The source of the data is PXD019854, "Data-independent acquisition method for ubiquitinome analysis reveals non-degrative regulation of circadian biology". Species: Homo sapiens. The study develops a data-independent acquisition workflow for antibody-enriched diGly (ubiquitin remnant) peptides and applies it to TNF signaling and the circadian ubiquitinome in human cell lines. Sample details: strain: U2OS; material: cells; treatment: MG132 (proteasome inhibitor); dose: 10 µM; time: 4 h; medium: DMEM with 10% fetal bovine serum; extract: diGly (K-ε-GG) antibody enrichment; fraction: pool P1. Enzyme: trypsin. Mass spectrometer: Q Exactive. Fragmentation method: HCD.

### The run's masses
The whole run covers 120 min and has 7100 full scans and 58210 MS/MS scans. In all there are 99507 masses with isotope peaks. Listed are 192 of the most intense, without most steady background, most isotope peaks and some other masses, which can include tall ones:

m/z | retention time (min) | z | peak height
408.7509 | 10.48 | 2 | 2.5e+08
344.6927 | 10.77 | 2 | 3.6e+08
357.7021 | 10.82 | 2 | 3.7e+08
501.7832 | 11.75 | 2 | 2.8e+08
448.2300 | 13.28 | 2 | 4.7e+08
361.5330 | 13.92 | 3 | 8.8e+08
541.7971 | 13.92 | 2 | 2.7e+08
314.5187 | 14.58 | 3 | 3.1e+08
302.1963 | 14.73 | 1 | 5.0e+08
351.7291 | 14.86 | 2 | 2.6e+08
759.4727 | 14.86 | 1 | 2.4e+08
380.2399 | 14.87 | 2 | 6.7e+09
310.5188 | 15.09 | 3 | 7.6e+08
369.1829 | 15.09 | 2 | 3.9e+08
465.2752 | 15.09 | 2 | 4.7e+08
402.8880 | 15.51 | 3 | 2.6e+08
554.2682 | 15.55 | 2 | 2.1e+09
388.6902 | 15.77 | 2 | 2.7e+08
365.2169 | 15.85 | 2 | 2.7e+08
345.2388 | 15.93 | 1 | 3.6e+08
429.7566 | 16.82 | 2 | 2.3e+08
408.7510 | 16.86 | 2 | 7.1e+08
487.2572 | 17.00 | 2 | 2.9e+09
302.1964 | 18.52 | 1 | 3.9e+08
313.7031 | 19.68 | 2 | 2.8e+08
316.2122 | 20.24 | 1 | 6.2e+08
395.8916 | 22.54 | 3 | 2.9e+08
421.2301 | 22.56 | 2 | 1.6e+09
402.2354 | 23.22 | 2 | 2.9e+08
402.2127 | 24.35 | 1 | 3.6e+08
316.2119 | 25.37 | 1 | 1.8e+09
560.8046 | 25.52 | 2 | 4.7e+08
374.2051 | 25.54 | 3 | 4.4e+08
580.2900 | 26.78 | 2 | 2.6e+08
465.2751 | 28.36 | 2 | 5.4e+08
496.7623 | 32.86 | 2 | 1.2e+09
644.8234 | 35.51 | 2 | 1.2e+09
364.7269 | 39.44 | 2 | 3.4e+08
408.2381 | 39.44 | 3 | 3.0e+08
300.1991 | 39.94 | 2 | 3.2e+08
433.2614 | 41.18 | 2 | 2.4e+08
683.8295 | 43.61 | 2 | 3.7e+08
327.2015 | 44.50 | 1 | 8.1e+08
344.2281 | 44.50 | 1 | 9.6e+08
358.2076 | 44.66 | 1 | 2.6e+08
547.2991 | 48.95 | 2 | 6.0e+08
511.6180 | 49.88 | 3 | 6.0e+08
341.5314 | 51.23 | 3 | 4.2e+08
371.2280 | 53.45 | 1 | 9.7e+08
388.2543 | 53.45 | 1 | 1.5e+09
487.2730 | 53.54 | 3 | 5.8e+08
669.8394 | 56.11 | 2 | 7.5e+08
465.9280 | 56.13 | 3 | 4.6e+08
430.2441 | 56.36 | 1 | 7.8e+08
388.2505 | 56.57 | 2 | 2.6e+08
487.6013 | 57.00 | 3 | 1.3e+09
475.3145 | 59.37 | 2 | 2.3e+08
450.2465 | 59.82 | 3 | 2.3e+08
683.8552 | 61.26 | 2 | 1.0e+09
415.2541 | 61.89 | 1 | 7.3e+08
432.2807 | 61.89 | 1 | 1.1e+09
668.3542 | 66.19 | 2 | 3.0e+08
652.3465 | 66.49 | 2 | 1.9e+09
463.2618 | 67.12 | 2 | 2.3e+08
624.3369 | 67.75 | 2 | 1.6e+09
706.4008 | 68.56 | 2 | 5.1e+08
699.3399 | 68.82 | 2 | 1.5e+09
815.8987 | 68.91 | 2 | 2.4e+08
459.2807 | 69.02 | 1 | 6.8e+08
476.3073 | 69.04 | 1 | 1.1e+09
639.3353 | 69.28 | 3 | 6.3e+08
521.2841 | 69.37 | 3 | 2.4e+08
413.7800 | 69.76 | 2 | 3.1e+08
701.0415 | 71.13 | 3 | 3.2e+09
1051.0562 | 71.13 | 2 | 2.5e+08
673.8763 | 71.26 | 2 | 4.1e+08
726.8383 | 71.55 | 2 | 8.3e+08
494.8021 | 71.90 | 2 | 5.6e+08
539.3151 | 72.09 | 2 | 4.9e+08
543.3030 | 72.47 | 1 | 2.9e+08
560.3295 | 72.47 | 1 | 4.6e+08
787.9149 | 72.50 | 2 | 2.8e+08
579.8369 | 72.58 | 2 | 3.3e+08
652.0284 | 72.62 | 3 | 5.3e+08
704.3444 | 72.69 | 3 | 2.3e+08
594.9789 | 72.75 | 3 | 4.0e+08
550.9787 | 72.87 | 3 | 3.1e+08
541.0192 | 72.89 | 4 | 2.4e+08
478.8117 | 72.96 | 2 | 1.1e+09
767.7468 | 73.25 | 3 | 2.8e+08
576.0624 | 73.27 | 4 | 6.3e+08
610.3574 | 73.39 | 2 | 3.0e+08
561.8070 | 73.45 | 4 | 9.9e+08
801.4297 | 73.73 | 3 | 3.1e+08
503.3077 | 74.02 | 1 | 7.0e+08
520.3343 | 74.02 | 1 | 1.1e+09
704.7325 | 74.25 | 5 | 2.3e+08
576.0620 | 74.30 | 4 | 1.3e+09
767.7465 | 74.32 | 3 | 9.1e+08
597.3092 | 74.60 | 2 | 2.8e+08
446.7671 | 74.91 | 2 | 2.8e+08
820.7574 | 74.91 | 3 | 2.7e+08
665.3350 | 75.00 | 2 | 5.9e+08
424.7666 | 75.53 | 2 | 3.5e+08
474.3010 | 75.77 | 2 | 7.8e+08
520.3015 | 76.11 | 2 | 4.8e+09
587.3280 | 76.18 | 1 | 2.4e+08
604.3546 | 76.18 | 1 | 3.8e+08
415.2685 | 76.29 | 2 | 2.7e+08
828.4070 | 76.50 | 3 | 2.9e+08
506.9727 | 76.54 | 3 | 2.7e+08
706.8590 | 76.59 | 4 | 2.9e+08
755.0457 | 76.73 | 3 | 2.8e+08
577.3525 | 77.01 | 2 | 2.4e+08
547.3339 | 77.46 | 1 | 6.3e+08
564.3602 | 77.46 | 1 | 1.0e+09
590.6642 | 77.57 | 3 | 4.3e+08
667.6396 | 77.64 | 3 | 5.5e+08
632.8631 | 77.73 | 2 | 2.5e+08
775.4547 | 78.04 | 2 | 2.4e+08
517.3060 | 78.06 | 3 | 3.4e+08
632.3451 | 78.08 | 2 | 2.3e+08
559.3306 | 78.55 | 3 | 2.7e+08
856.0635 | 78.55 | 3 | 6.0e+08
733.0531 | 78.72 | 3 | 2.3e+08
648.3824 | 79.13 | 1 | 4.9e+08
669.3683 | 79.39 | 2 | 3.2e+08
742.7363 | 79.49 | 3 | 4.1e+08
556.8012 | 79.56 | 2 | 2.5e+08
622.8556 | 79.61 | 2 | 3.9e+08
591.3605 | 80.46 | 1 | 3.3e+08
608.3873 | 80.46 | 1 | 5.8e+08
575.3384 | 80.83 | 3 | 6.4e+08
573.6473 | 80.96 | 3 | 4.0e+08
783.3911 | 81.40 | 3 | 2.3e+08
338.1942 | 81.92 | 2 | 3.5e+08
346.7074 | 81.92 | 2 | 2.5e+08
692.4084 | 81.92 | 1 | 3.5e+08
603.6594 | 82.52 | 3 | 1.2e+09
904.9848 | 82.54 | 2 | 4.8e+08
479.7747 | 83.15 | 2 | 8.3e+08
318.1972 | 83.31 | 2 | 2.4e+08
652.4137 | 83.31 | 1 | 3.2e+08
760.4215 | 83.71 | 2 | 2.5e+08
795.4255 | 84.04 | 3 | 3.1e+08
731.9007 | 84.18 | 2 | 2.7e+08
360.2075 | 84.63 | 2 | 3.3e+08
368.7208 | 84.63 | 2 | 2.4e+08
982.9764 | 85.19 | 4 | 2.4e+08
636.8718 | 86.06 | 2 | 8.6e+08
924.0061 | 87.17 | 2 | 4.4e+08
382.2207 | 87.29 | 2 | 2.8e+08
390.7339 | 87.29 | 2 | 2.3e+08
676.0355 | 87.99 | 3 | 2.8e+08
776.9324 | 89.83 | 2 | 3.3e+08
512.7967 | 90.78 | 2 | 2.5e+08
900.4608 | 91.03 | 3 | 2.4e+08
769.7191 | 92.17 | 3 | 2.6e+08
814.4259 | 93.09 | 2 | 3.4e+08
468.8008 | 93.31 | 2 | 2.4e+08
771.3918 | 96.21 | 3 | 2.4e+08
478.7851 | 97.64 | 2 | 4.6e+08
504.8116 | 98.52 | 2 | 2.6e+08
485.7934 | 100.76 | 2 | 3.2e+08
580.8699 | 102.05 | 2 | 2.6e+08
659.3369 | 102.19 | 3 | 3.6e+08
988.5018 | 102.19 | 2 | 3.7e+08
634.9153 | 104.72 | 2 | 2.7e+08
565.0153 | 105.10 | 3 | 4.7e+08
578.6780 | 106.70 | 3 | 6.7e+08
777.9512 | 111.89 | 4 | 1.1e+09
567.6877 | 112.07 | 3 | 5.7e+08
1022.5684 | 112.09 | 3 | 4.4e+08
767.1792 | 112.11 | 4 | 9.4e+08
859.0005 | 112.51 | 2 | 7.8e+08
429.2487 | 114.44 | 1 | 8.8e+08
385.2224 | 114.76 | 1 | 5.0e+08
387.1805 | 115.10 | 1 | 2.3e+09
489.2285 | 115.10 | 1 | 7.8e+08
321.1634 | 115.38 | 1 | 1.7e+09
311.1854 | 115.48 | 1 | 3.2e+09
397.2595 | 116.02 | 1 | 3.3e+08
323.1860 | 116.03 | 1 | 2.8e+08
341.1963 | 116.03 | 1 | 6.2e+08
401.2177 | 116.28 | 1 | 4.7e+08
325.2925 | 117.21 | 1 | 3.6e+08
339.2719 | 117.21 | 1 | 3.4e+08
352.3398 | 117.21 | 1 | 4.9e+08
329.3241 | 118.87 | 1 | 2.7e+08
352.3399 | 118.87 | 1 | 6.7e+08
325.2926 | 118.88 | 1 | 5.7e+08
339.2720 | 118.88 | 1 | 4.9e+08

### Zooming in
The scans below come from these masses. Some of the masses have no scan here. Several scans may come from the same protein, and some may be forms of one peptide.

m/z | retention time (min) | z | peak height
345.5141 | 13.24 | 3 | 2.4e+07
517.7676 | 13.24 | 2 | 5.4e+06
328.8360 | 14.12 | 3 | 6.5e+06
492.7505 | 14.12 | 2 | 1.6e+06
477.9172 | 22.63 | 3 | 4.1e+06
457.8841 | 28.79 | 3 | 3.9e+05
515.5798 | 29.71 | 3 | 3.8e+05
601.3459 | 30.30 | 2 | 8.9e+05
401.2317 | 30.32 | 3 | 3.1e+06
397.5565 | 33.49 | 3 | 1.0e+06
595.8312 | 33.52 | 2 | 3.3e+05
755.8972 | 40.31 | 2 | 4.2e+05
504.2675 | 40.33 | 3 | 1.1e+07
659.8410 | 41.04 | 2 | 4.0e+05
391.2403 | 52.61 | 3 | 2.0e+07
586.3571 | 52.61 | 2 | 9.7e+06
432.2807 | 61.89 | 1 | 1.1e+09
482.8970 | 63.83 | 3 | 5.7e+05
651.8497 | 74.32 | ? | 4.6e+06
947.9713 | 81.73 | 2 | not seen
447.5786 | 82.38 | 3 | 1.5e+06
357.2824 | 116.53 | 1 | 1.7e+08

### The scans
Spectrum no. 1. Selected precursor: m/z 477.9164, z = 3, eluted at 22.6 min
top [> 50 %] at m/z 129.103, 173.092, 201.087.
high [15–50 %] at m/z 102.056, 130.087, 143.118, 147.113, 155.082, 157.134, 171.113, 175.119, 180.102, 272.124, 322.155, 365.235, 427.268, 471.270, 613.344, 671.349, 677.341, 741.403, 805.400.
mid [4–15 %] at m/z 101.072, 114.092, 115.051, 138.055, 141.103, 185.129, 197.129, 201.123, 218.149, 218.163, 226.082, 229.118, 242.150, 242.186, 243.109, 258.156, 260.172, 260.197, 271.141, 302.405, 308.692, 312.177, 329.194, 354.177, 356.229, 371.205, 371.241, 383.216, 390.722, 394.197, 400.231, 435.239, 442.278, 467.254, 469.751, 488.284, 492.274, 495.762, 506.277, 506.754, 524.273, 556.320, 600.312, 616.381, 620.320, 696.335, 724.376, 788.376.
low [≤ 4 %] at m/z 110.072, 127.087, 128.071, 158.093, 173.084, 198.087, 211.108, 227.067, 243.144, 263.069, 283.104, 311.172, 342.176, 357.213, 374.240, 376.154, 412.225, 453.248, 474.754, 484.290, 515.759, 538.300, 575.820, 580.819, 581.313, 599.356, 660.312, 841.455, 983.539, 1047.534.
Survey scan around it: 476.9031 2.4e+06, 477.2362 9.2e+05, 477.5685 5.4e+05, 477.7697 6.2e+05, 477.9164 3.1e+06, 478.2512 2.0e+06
Call: AEALK[GG]QGNAIM[Oxidation]R
Confidence in the match: secure, 99%
Peak labels:
y1: 175.119
y2: 322.155
y3: 435.239
y4: 506.277
y5: 620.320
y6: 677.341
y7: 805.400
y8: 1047.534
y8^2+: 524.273
y9^2+: 580.819
b2: 201.087
b3: 272.124
y1-NH3: 158.093
y2-CH4SO: 258.156
y3-CH4SO: 371.241
y4-CH4SO: 442.278
y5-CH4SO: 556.320
y6-CH4SO: 613.344
y6-NH3: 660.312
y7-CH4SO: 741.403
y7-NH3: 788.376
y8-CH4SO: 983.539
y8-CH4SO^2+: 492.274
y8-NH3^2+: 515.759
a2: 173.092
int(GNA): 243.109
int(ALK[GG]): 427.268
int(LK[GG]Q): 484.290
immonium Q: 101.072
immonium E: 102.056

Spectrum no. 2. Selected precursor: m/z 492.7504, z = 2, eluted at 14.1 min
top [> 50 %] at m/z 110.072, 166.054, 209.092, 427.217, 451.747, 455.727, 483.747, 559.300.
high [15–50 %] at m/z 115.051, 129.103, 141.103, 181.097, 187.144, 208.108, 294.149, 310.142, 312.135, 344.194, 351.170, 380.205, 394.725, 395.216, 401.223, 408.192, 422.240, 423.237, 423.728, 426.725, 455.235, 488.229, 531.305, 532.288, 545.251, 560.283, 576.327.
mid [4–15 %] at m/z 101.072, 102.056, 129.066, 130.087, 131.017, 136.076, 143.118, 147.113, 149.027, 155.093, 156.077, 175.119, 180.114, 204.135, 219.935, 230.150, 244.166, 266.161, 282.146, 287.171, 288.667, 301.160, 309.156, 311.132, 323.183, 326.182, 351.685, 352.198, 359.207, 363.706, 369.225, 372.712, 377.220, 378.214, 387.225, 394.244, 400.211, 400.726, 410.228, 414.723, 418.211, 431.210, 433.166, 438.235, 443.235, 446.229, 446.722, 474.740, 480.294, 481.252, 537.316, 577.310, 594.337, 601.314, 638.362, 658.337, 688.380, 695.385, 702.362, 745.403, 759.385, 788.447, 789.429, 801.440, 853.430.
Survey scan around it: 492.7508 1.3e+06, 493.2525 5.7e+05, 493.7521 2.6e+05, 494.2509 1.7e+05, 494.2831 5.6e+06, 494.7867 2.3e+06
Call: QPTLHK[GG]M[Oxidation]
Confidence in the match: secure, 99%
Peak labels:
y1: 166.054
y2: 408.192
y3: 545.251
y4: 658.337
y5: 759.385
b5: 577.310
b6^2+: 410.228
y1-CH4SO: 102.056
y2-CH4SO: 344.194
y3-CH4SO: 481.252
y4-CH4SO: 594.337
y5-CH4SO: 695.385
b2-H2O: 208.108
b2-NH3: 209.092
b3-H2O: 309.156
b3-NH3: 310.142
b4-H2O: 422.240
b5-H2O: 559.300
b5-NH3: 560.283
b6-H2O: 801.440
b6-H2O^2+: 401.223
a1: 101.072
p-H2O^2+: 483.747
int(TLH): 352.198
immonium H: 110.072

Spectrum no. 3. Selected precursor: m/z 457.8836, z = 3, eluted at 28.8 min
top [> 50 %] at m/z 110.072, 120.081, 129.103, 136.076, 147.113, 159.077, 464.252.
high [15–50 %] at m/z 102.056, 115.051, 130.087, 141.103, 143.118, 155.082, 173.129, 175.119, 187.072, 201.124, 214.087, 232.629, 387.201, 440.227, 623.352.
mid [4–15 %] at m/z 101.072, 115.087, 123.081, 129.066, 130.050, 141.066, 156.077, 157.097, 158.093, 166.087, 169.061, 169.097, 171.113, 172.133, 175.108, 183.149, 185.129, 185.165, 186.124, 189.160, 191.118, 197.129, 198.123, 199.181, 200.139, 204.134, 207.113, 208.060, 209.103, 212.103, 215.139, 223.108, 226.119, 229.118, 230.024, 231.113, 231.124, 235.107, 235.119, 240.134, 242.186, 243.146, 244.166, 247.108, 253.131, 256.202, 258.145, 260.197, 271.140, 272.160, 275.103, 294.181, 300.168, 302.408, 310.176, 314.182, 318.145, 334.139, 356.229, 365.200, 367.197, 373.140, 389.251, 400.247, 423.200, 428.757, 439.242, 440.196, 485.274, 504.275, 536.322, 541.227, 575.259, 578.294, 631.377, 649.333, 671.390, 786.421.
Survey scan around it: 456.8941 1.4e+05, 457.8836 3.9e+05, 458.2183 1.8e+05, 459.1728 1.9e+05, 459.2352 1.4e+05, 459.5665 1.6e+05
Call: DAFM[Oxidation]K[GG]ANPGYK
Confidence in the match: secure, 99%
Peak labels:
y1: 147.113
y2: 310.176
y3: 367.197
y4: 464.252
y4^2+: 232.629
y5: 578.294
y6: 649.333
b2: 187.072
b3: 334.139
y1-H2O: 129.103
y1-NH3: 130.087
b2-H2O: 169.061
a2: 159.077
int(PGY): 318.145
int(M[Oxidation]K[GG]AN): 575.259
immonium F: 120.081
immonium Y: 136.076

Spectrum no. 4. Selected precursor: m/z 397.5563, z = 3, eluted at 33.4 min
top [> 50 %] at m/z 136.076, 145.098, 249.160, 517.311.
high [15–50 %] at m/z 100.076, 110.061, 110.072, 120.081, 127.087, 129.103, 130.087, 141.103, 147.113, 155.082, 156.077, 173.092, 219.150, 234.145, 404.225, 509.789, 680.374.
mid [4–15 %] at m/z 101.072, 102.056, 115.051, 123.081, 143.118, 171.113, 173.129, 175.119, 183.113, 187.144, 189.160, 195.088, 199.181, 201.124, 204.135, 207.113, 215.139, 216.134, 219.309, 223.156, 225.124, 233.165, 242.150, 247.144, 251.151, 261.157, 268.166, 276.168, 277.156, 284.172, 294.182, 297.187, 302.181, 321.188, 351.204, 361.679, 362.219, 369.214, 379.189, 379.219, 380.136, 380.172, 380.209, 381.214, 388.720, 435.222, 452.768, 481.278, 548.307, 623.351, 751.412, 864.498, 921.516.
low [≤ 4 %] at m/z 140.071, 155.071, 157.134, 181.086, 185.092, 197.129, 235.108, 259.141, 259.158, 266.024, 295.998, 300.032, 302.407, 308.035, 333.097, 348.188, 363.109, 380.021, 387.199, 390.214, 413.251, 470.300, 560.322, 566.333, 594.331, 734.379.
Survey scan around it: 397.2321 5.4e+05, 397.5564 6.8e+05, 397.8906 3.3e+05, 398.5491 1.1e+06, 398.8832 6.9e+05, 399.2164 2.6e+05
Call: ATPGLQK[GG]FSK
Confidence in the match: secure, 99%
Peak labels:
y1: 147.113
y2: 234.145
y3: 381.214
y4: 623.351
y5: 751.412
y6: 864.498
y7: 921.516
y8^2+: 509.789
b2: 173.092
y1-H2O: 129.103
y1-NH3: 130.087
y2-H2O: 216.134
y5-NH3: 734.379
b2-H2O: 155.082
a2: 145.098
a3: 242.150
int(PGL): 268.166
int(TPGL): 369.214
immonium Q: 101.072
immonium F: 120.081

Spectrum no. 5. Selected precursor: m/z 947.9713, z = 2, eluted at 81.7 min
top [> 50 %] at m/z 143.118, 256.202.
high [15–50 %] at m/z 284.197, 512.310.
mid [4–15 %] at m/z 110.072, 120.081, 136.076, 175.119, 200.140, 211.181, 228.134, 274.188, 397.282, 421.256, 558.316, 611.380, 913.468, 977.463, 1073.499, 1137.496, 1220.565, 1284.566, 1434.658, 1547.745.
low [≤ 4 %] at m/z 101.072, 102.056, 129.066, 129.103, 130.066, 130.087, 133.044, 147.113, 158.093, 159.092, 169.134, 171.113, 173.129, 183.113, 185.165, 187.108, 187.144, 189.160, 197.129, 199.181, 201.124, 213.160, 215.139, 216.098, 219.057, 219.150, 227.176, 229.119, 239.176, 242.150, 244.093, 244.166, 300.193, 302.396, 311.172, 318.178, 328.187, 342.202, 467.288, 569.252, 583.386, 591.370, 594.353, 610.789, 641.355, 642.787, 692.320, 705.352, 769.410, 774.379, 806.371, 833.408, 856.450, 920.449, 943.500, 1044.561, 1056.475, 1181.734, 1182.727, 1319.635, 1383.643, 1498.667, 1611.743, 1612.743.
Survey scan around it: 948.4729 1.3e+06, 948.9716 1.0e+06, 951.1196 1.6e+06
Call: [Carbamidomethyl]-LILDVFC[Carbamidomethyl]GSQM[Oxidation]HFVR
Confidence in the match: probable, 85%
Peak labels:
y1: 175.119
y2: 274.188
y3: 421.256
y4: 558.316
y5: 705.352
y6: 833.408
y7: 920.449
y8: 977.463
y9: 1137.496
y9^2+: 569.252
y10: 1284.566
y10^2+: 642.787
y11: 1383.643
y11^2+: 692.320
y12: 1498.667
y13: 1611.743
y13^2+: 806.371
b1: 171.113
b2: 284.197
b3: 397.282
b4: 512.310
b5: 611.380
y1-NH3: 158.093
y5-CH4SO: 641.355
y6-CH4SO: 769.410
y7-CH4SO: 856.450
y8-CH4SO: 913.468
y9-CH4SO: 1073.499
y10-CH4SO: 1220.565
y10-CH4SO^2+: 610.789
y11-CH4SO: 1319.635
y12-CH4SO: 1434.658
y13-CH4SO: 1547.745
y13-CH4SO^2+: 774.379
a1: 143.118
a2: 256.202
a5: 583.386
int(IL-CO): 199.181
int(LD-CO): 201.124
int(SQ): 216.098
int(IL): 227.176
int(LD): 229.119
int(LDV): 328.187
int(ILD): 342.202
immonium Q: 101.072
immonium H: 110.072
immonium F: 120.081
immonium C(cam): 133.044
y13 13C: 1612.743

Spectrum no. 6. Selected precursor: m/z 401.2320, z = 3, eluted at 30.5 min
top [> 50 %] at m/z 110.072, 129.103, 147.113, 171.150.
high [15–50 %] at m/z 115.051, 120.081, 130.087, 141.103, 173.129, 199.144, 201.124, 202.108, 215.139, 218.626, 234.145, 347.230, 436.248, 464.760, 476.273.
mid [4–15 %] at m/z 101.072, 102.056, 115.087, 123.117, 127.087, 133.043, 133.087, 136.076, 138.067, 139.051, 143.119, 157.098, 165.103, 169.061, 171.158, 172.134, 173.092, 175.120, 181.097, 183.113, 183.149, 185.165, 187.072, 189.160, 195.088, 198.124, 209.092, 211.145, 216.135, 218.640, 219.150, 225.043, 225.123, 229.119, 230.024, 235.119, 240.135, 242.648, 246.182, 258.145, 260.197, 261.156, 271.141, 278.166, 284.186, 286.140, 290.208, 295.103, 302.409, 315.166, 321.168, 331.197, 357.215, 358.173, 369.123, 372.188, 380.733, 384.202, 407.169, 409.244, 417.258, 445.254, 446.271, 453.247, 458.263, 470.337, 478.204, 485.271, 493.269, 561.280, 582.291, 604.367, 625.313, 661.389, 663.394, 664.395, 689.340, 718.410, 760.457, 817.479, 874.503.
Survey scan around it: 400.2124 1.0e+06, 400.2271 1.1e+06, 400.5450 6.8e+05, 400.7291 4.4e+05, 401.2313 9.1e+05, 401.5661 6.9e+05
Call: VVEGVK[GG]ELSK
Confidence in the match: secure, 99%
Peak labels:
y1: 147.113
y2: 234.145
y3: 347.230
y4: 476.273
y5: 718.410
y6: 817.479
y6^2+: 409.244
y7: 874.503
b2: 199.144
y1-H2O: 129.103
y1-NH3: 130.087
y2-H2O: 216.135
y4-H2O: 458.263
y8-H2O^2+: 493.269
a2: 171.150
int(VEG): 286.140
int(K[GG]EL): 485.271
immonium E: 102.056

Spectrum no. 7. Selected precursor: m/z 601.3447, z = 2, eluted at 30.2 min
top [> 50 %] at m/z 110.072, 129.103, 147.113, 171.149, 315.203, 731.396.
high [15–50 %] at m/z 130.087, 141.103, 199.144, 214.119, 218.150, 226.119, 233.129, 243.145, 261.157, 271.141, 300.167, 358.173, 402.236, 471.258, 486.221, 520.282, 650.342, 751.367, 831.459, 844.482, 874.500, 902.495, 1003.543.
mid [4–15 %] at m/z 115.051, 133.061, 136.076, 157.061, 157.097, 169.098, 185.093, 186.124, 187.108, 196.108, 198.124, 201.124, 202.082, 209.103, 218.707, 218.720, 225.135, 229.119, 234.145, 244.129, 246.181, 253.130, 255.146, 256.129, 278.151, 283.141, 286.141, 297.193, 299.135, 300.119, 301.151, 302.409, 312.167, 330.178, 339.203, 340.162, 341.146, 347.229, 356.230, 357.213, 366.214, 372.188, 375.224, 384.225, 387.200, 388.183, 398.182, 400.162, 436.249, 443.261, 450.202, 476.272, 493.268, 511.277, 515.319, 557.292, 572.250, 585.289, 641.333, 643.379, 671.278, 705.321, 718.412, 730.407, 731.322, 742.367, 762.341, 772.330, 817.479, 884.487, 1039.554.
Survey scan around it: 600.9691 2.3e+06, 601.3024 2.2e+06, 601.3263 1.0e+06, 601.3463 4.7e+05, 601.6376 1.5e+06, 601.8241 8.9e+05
Same neutral mass as scan 6, at another charge and at about the same time. The peaks in common include scan 6's b2, y1, y2, y3, y4, y5, y6 and y7.
Call: VVEGVK[GG]ELSK
Confidence in the match: secure, 99%
Peak labels:
y1: 147.113
y2: 234.145
y3: 347.229
y4: 476.272
y5: 718.412
y6: 817.479
y7: 874.500
y8: 1003.543
b2: 199.144
y1-H2O: 129.103
y1-NH3: 130.087
y8-H2O^2+: 493.268
a2: 171.149

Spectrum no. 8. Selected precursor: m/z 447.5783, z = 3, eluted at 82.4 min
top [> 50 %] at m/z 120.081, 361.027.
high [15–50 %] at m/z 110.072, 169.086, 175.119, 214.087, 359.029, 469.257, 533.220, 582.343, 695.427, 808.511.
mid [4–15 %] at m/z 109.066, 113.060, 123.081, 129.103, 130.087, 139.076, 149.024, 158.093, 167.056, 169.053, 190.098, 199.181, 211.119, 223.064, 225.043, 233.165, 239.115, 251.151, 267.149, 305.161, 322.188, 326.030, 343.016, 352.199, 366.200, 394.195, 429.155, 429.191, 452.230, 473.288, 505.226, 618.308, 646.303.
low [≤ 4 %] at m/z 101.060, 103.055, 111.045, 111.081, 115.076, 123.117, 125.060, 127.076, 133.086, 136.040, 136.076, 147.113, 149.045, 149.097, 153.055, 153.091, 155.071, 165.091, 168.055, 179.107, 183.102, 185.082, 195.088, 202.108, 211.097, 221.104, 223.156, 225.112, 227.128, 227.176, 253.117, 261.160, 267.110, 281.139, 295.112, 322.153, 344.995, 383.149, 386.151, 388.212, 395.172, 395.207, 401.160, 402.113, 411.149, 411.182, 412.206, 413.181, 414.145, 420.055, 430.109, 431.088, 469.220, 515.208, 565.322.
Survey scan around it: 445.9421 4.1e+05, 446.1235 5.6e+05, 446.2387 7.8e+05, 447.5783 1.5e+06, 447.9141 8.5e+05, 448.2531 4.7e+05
Call: FM[Oxidation]THLILFFR
Confidence in the match: secure, 99%
Peak labels:
y1: 175.119
y2: 322.188
y3: 469.257
y4: 582.343
y5: 695.427
y6: 808.511
y7^2+: 473.288
b2: 295.112
b4: 533.220
b4^2+: 267.110
b5: 646.303
y1-NH3: 158.093
y2-NH3: 305.161
y3-NH3: 452.230
b4-CH4SO: 469.220
b4-H2O: 515.208
a4: 505.226
a5: 618.308
int(LI-CO): 199.181
int(TH-CO): 211.119
int(TH-H2O): 221.104
int(HL-CO): 223.156
int(LI): 227.176
int(LF-CO): 233.165
int(TH): 239.115
int(HL): 251.151
int(LF): 261.160
int(THL): 352.199
int(M[Oxidation]TH): 386.151
immonium H: 110.072
immonium F: 120.081

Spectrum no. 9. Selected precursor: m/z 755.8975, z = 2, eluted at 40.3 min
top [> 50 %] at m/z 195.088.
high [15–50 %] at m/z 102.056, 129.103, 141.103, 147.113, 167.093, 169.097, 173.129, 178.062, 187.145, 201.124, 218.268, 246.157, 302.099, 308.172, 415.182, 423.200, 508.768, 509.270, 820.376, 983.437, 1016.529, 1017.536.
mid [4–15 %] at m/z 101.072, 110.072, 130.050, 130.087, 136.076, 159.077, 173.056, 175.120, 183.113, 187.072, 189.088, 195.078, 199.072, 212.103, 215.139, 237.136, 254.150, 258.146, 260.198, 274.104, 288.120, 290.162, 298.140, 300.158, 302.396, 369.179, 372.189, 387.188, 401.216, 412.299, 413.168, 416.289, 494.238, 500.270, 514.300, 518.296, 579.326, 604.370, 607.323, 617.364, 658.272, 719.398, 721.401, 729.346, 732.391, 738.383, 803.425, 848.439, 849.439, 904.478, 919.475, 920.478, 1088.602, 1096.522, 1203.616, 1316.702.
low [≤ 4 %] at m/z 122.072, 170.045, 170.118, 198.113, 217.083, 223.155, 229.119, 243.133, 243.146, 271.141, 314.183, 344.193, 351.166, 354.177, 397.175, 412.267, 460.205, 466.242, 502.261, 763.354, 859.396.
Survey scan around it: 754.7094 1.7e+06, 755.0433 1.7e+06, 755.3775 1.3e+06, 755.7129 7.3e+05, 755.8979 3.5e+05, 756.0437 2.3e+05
Call: GHLDALTADVK[GG]EK
Confidence in the match: secure, 99%
Peak labels:
y1: 147.113
y3: 518.296
y4: 617.364
y5: 732.391
y6: 803.425
y7: 904.478
y9: 1088.602
y10: 1203.616
y11: 1316.702
b2: 195.088
b3: 308.172
b4: 423.200
b5: 494.238
b6: 607.323
y1-H2O: 129.103
y1-NH3: 130.087
y2-H2O: 258.146
b3-H2O: 290.162
a2: 167.093
a5: 466.242
a6: 579.326
int(TAD): 288.120
int(LDA): 300.158
int(TADV): 387.188
immonium E: 102.056
immonium H: 110.072

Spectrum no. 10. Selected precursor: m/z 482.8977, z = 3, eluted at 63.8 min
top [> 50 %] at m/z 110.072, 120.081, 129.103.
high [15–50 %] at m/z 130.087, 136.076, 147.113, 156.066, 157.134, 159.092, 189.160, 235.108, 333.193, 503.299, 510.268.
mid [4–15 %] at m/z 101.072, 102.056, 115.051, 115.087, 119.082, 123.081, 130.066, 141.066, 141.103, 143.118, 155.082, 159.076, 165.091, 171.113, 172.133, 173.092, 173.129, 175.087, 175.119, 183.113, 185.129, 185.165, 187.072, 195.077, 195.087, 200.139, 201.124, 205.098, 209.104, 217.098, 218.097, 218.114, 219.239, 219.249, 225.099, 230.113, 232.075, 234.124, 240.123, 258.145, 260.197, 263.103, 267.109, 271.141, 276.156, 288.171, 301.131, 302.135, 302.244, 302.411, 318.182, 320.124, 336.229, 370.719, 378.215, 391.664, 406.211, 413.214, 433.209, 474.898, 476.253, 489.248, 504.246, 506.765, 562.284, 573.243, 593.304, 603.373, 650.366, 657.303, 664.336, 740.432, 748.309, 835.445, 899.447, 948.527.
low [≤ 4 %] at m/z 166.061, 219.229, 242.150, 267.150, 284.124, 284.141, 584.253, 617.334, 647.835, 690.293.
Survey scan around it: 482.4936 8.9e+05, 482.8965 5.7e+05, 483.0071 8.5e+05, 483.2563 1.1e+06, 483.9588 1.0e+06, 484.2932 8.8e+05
Call: K[GG]YEM[Oxidation]DFGIWK
Confidence in the match: secure, 98%
Peak labels:
y1: 147.113
y2: 333.193
y4: 503.299
y5: 650.366
b2: 406.211
y1-H2O: 129.103
y1-NH3: 130.087
a2: 378.215
int(FGI): 318.182
int(DFG): 320.124
int(DFGI): 433.209
immonium E: 102.056
immonium F: 120.081
immonium Y: 136.076
immonium W: 159.092

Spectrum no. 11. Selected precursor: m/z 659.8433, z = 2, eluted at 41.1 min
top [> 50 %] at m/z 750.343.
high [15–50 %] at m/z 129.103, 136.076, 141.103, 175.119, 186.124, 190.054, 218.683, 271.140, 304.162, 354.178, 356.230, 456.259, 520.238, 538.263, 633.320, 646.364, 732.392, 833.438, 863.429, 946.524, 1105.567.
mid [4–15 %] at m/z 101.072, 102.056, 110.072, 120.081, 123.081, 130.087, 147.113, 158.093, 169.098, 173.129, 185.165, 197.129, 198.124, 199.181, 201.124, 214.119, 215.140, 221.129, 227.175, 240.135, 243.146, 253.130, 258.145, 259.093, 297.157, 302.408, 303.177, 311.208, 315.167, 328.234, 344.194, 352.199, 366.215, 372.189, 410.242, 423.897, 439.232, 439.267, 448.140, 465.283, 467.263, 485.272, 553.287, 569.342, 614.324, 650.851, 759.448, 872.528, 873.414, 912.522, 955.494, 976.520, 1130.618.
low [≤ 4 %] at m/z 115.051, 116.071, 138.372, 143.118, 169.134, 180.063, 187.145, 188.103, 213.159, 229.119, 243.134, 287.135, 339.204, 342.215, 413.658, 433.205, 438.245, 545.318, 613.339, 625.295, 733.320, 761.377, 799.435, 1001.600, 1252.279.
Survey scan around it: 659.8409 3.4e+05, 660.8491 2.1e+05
Call: NVK[GG]LPDAYER
Confidence in the match: secure, 99%
Peak labels:
y1: 175.119
y2: 304.162
y4: 538.263
y6: 750.343
y7: 863.429
y8: 1105.567
y8^2+: 553.287
b2: 214.119
b3: 456.259
b4: 569.342
y1-NH3: 158.093
y2-NH3: 287.135
y6-NH3: 733.320
b3-H2O: 438.245
b3-NH3: 439.232
a2: 186.124
immonium E: 102.056
immonium Y: 136.076

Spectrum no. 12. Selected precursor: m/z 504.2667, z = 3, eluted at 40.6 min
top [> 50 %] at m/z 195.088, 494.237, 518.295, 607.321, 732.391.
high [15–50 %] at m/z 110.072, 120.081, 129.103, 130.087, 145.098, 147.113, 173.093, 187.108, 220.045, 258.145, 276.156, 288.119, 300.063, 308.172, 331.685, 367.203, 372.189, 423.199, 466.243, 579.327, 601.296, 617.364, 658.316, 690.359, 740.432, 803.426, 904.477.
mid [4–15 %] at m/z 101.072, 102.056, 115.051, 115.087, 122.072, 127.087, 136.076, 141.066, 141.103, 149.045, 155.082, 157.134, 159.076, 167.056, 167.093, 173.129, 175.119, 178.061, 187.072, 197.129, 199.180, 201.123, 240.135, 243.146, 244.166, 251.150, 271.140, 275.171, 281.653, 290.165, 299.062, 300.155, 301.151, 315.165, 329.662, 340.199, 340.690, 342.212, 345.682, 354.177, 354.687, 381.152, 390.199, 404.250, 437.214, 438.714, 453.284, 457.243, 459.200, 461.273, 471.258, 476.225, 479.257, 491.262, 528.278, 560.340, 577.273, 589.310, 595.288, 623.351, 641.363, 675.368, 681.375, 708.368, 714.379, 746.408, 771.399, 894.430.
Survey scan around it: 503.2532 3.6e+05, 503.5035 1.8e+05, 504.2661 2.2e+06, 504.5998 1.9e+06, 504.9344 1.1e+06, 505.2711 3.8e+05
The same neutral mass as scan 9, at another charge and at about the same time. The peaks in common include scan 9's b5, b6, y1, y3, y4, y5, y6 and y7.
Call: GHLDALTADVK[GG]EK
Confidence in the match: secure, 99%
Peak labels:
y1: 147.113
y2: 276.156
y3: 518.295
y4: 617.364
y5: 732.391
y6: 803.426
y7: 904.477
b2: 195.088
b3: 308.172
b4: 423.199
b5: 494.237
b6: 607.321
b7: 708.368
b7^2+: 354.687
b9: 894.430
y1-H2O: 129.103
y1-NH3: 130.087
y2-H2O: 258.145
y5-H2O: 714.379
b3-H2O: 290.165
b5-H2O: 476.225
b6-H2O: 589.310
b7-H2O: 690.359
b7-H2O^2+: 345.682
b9-H2O^2+: 438.714
a2: 167.093
a5: 466.243
a6: 579.327
int(TA-CO): 145.098
int(TA-H2O): 155.082
int(DA-CO): 159.076
int(TA): 173.093
int(DA): 187.072
int(HL): 251.150
int(TAD): 288.119
int(LDA): 300.155
int(VK[GG]): 342.212
int(K[GG]E-H2O): 354.177
int(K[GG]E): 372.189
int(HLDA): 437.214
int(DVK[GG]): 457.243
int(VK[GG]E): 471.258
int(ADVK[GG]): 528.278
immonium E: 102.056
immonium H: 110.072

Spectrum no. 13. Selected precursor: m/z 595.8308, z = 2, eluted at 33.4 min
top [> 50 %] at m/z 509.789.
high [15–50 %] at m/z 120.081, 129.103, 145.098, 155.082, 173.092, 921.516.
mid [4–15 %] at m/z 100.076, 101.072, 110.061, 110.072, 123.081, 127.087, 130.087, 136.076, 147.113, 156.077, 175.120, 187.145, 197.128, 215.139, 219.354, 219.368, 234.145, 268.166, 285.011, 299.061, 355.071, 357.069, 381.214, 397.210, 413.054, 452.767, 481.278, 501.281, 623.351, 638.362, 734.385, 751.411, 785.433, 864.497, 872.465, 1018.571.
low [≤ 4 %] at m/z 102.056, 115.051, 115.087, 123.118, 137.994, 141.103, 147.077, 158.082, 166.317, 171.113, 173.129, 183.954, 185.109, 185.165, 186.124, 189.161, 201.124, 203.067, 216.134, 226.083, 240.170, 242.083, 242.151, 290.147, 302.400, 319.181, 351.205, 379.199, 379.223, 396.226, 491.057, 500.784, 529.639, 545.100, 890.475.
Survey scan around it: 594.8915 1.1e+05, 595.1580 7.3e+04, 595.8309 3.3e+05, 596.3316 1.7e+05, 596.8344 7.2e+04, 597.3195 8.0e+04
The same neutral mass as scan 4, at another charge and at about the same time. The peaks in common include scan 4's y1, y2, y3, y4, y5, y6, y7 and y8^2+.
Call: ATPGLQK[GG]FSK
Confidence in the match: secure, 99%
Peak labels:
y1: 147.113
y2: 234.145
y3: 381.214
y4: 623.351
y5: 751.411
y6: 864.497
y7: 921.516
y8: 1018.571
y8^2+: 509.789
b2: 173.092
y1-H2O: 129.103
y1-NH3: 130.087
y2-H2O: 216.134
y5-NH3: 734.385
y8-H2O^2+: 500.784
y8-NH3^2+: 501.281
b2-H2O: 155.082
b7-NH3^2+: 397.210
a2: 145.098
a3: 242.151
int(GL): 171.113
int(PGL): 268.166
int(PGLQ): 396.226
int(PGLQK[GG]): 638.362
int(PGLQK[GG]F): 785.433
immonium Q: 101.072
immonium F: 120.081

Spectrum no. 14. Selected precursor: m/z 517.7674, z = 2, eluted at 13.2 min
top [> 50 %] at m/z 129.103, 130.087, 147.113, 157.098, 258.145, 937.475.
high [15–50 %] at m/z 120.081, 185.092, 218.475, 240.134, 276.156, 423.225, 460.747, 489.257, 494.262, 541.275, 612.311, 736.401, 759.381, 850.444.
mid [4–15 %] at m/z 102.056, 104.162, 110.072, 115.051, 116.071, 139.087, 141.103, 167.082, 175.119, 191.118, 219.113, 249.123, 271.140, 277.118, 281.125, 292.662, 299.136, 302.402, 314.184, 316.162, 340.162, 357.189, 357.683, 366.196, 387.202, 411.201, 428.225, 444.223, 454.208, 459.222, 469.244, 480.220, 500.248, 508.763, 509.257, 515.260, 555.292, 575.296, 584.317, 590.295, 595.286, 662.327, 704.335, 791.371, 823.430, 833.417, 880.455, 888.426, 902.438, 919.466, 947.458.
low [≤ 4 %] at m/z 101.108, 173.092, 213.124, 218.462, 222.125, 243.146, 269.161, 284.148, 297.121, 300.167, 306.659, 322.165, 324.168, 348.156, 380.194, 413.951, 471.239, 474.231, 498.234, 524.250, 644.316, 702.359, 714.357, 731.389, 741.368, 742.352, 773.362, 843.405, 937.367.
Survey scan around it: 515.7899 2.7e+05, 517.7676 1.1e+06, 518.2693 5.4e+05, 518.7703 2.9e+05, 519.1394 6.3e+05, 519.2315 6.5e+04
Call: PSNK[GG]AFEK
Confidence in the match: secure, 99%
Peak labels:
y1: 147.113
y2: 276.156
y3: 423.225
y4: 494.262
y5: 736.401
y6: 850.444
y7: 937.475
y7^2+: 469.244
b2: 185.092
b3: 299.136
b4: 541.275
b4^2+: 271.140
b5: 612.311
b5^2+: 306.659
b6: 759.381
b6^2+: 380.194
b7: 888.426
y1-H2O: 129.103
y1-NH3: 130.087
y2-H2O: 258.145
y6-NH3: 833.417
y7-H2O: 919.466
b2-H2O: 167.082
b3-H2O: 281.125
b4-NH3: 524.250
b5-NH3: 595.286
b6-H2O: 741.368
b6-NH3: 742.352
a2: 157.098
a5: 584.317
a6: 731.389
p-H2O^2+: 508.763
p-NH3^2+: 509.257
int(AF-CO): 191.118
int(AF): 219.113
int(FE-CO): 249.123
int(FE): 277.118
int(K[GG]A): 314.184
int(AFE): 348.156
int(NK[GG]): 357.189
int(NK[GG]A): 428.225
int(SNK[GG]): 444.223
int(SNK[GG]A): 515.260
int(NK[GG]AF): 575.296
int(K[GG]AFE): 590.295
immonium K: 101.108
immonium E: 102.056
immonium F: 120.081

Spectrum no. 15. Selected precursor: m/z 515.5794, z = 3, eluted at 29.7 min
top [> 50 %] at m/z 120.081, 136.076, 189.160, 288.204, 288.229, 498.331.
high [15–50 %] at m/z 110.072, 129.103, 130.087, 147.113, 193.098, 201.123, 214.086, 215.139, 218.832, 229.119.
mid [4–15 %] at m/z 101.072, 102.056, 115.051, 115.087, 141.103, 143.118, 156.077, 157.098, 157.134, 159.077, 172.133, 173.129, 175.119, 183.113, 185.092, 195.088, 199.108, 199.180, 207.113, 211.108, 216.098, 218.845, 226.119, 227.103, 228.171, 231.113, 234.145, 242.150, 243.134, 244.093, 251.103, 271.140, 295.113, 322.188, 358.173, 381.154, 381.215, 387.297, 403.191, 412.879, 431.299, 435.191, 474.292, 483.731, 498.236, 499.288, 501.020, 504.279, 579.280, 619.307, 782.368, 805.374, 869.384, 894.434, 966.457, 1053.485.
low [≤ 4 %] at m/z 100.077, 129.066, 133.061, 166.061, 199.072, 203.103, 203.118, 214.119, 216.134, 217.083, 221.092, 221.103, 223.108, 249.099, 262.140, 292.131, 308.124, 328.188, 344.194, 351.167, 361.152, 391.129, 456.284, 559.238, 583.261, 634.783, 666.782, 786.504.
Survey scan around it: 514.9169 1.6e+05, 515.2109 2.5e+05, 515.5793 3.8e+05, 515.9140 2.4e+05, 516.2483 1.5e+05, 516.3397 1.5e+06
Call: LSAGYSPSYDK[GG]DK
Confidence in the match: secure, 99%
Peak labels:
y1: 147.113
y2: 262.140
y3: 504.279
y4: 619.307
y5: 782.368
y7: 966.457
y7^2+: 483.731
y8: 1053.485
b2: 201.123
b6: 579.280
y1-H2O: 129.103
y1-NH3: 130.087
b2-H2O: 183.113
a2: 173.129
immonium Y: 136.076

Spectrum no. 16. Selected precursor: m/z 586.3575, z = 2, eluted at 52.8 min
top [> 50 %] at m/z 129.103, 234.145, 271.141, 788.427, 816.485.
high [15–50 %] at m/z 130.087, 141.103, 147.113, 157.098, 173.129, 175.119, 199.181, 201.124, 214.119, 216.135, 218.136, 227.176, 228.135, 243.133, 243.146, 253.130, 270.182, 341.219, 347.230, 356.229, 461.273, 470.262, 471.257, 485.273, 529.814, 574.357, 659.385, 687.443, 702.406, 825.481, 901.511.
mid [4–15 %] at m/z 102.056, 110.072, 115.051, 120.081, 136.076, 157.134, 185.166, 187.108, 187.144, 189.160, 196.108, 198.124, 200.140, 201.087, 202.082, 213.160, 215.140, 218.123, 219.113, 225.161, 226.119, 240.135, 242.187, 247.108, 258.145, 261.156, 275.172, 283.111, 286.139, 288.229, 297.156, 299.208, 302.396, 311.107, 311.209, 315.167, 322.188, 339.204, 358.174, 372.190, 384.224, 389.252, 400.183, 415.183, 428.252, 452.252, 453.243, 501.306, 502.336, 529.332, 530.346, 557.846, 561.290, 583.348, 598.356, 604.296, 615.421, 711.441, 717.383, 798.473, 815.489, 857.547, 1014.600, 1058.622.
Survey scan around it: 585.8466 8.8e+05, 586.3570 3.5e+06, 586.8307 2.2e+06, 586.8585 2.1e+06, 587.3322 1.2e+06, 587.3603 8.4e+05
Call: LK[GG]ELINISK
Confidence in the match: secure, 99%
Peak labels:
y1: 147.113
y2: 234.145
y3: 347.230
y4: 461.273
y5: 574.357
y6: 687.443
y7: 816.485
y8: 1058.622
y8^2+: 529.814
b2: 356.229
b3: 485.273
b4: 598.356
b5: 711.441
b6: 825.481
y1-H2O: 129.103
y1-NH3: 130.087
y2-H2O: 216.135
y7-H2O: 798.473
b2-NH3: 339.204
int(NIS-H2O): 297.156
int(NIS): 315.167
int(LIN): 341.219
int(INIS): 428.252
int(ELIN): 470.262
immonium E: 102.056

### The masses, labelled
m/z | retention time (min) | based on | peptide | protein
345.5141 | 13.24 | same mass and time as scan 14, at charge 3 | PSNK[GG]AFEK | POLR2A
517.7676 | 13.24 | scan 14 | PSNK[GG]AFEK | POLR2A
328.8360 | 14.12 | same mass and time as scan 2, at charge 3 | QPTLHK[GG]M[Oxidation] | POLR2A
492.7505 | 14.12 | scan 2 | QPTLHK[GG]M[Oxidation] | POLR2A
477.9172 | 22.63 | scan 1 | AEALK[GG]QGNAIM[Oxidation]R | NUP107
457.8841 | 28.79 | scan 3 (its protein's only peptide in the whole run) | DAFM[Oxidation]K[GG]ANPGYK | BBX (rests on one peptide)
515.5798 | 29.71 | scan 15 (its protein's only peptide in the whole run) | LSAGYSPSYDK[GG]DK | ELMOD3 (rests on one peptide)
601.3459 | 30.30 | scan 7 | VVEGVK[GG]ELSK | POLR2A
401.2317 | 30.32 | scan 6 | VVEGVK[GG]ELSK | POLR2A
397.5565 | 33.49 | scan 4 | ATPGLQK[GG]FSK | NUP107
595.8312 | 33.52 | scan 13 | ATPGLQK[GG]FSK | NUP107
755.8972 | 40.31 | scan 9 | GHLDALTADVK[GG]EK | NUP107
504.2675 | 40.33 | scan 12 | GHLDALTADVK[GG]EK | NUP107
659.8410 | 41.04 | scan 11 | NVK[GG]LPDAYER | G6PD
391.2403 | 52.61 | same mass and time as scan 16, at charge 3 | LK[GG]ELINISK | POLR2A
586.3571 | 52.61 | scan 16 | LK[GG]ELINISK | POLR2A
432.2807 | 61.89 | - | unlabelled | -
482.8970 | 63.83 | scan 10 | K[GG]YEM[Oxidation]DFGIWK | NUP107
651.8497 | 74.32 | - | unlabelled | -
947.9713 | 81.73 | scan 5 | [Carbamidomethyl]-LILDVFC[Carbamidomethyl]GSQM[Oxidation]HFVR | G6PD
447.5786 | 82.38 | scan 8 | FM[Oxidation]THLILFFR | NUP107
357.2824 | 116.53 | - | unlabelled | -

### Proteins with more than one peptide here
- Scans 1, 4, 8, 9, 10, 12 and 13: 5 peptides of Nuclear pore complex protein Nup107 (NUP107, P57740). These scans cover residues 195-204, 549-558, 686-697 and 794-816 of its 925 residues.
- Scans 2, 6, 7, 14 and 16: 4 peptides of DNA-directed RNA polymerase II subunit RPB1 (POLR2A, P24928). These scans cover residues 461-467, 911-918, 1009-1018 and 1124-1132 of its 1970 residues.
- Scans 5 and 11: 2 peptides of Glucose-6-phosphate 1-dehydrogenase (G6PD, P11413). These scans cover residues 430-454 of its 515 residues.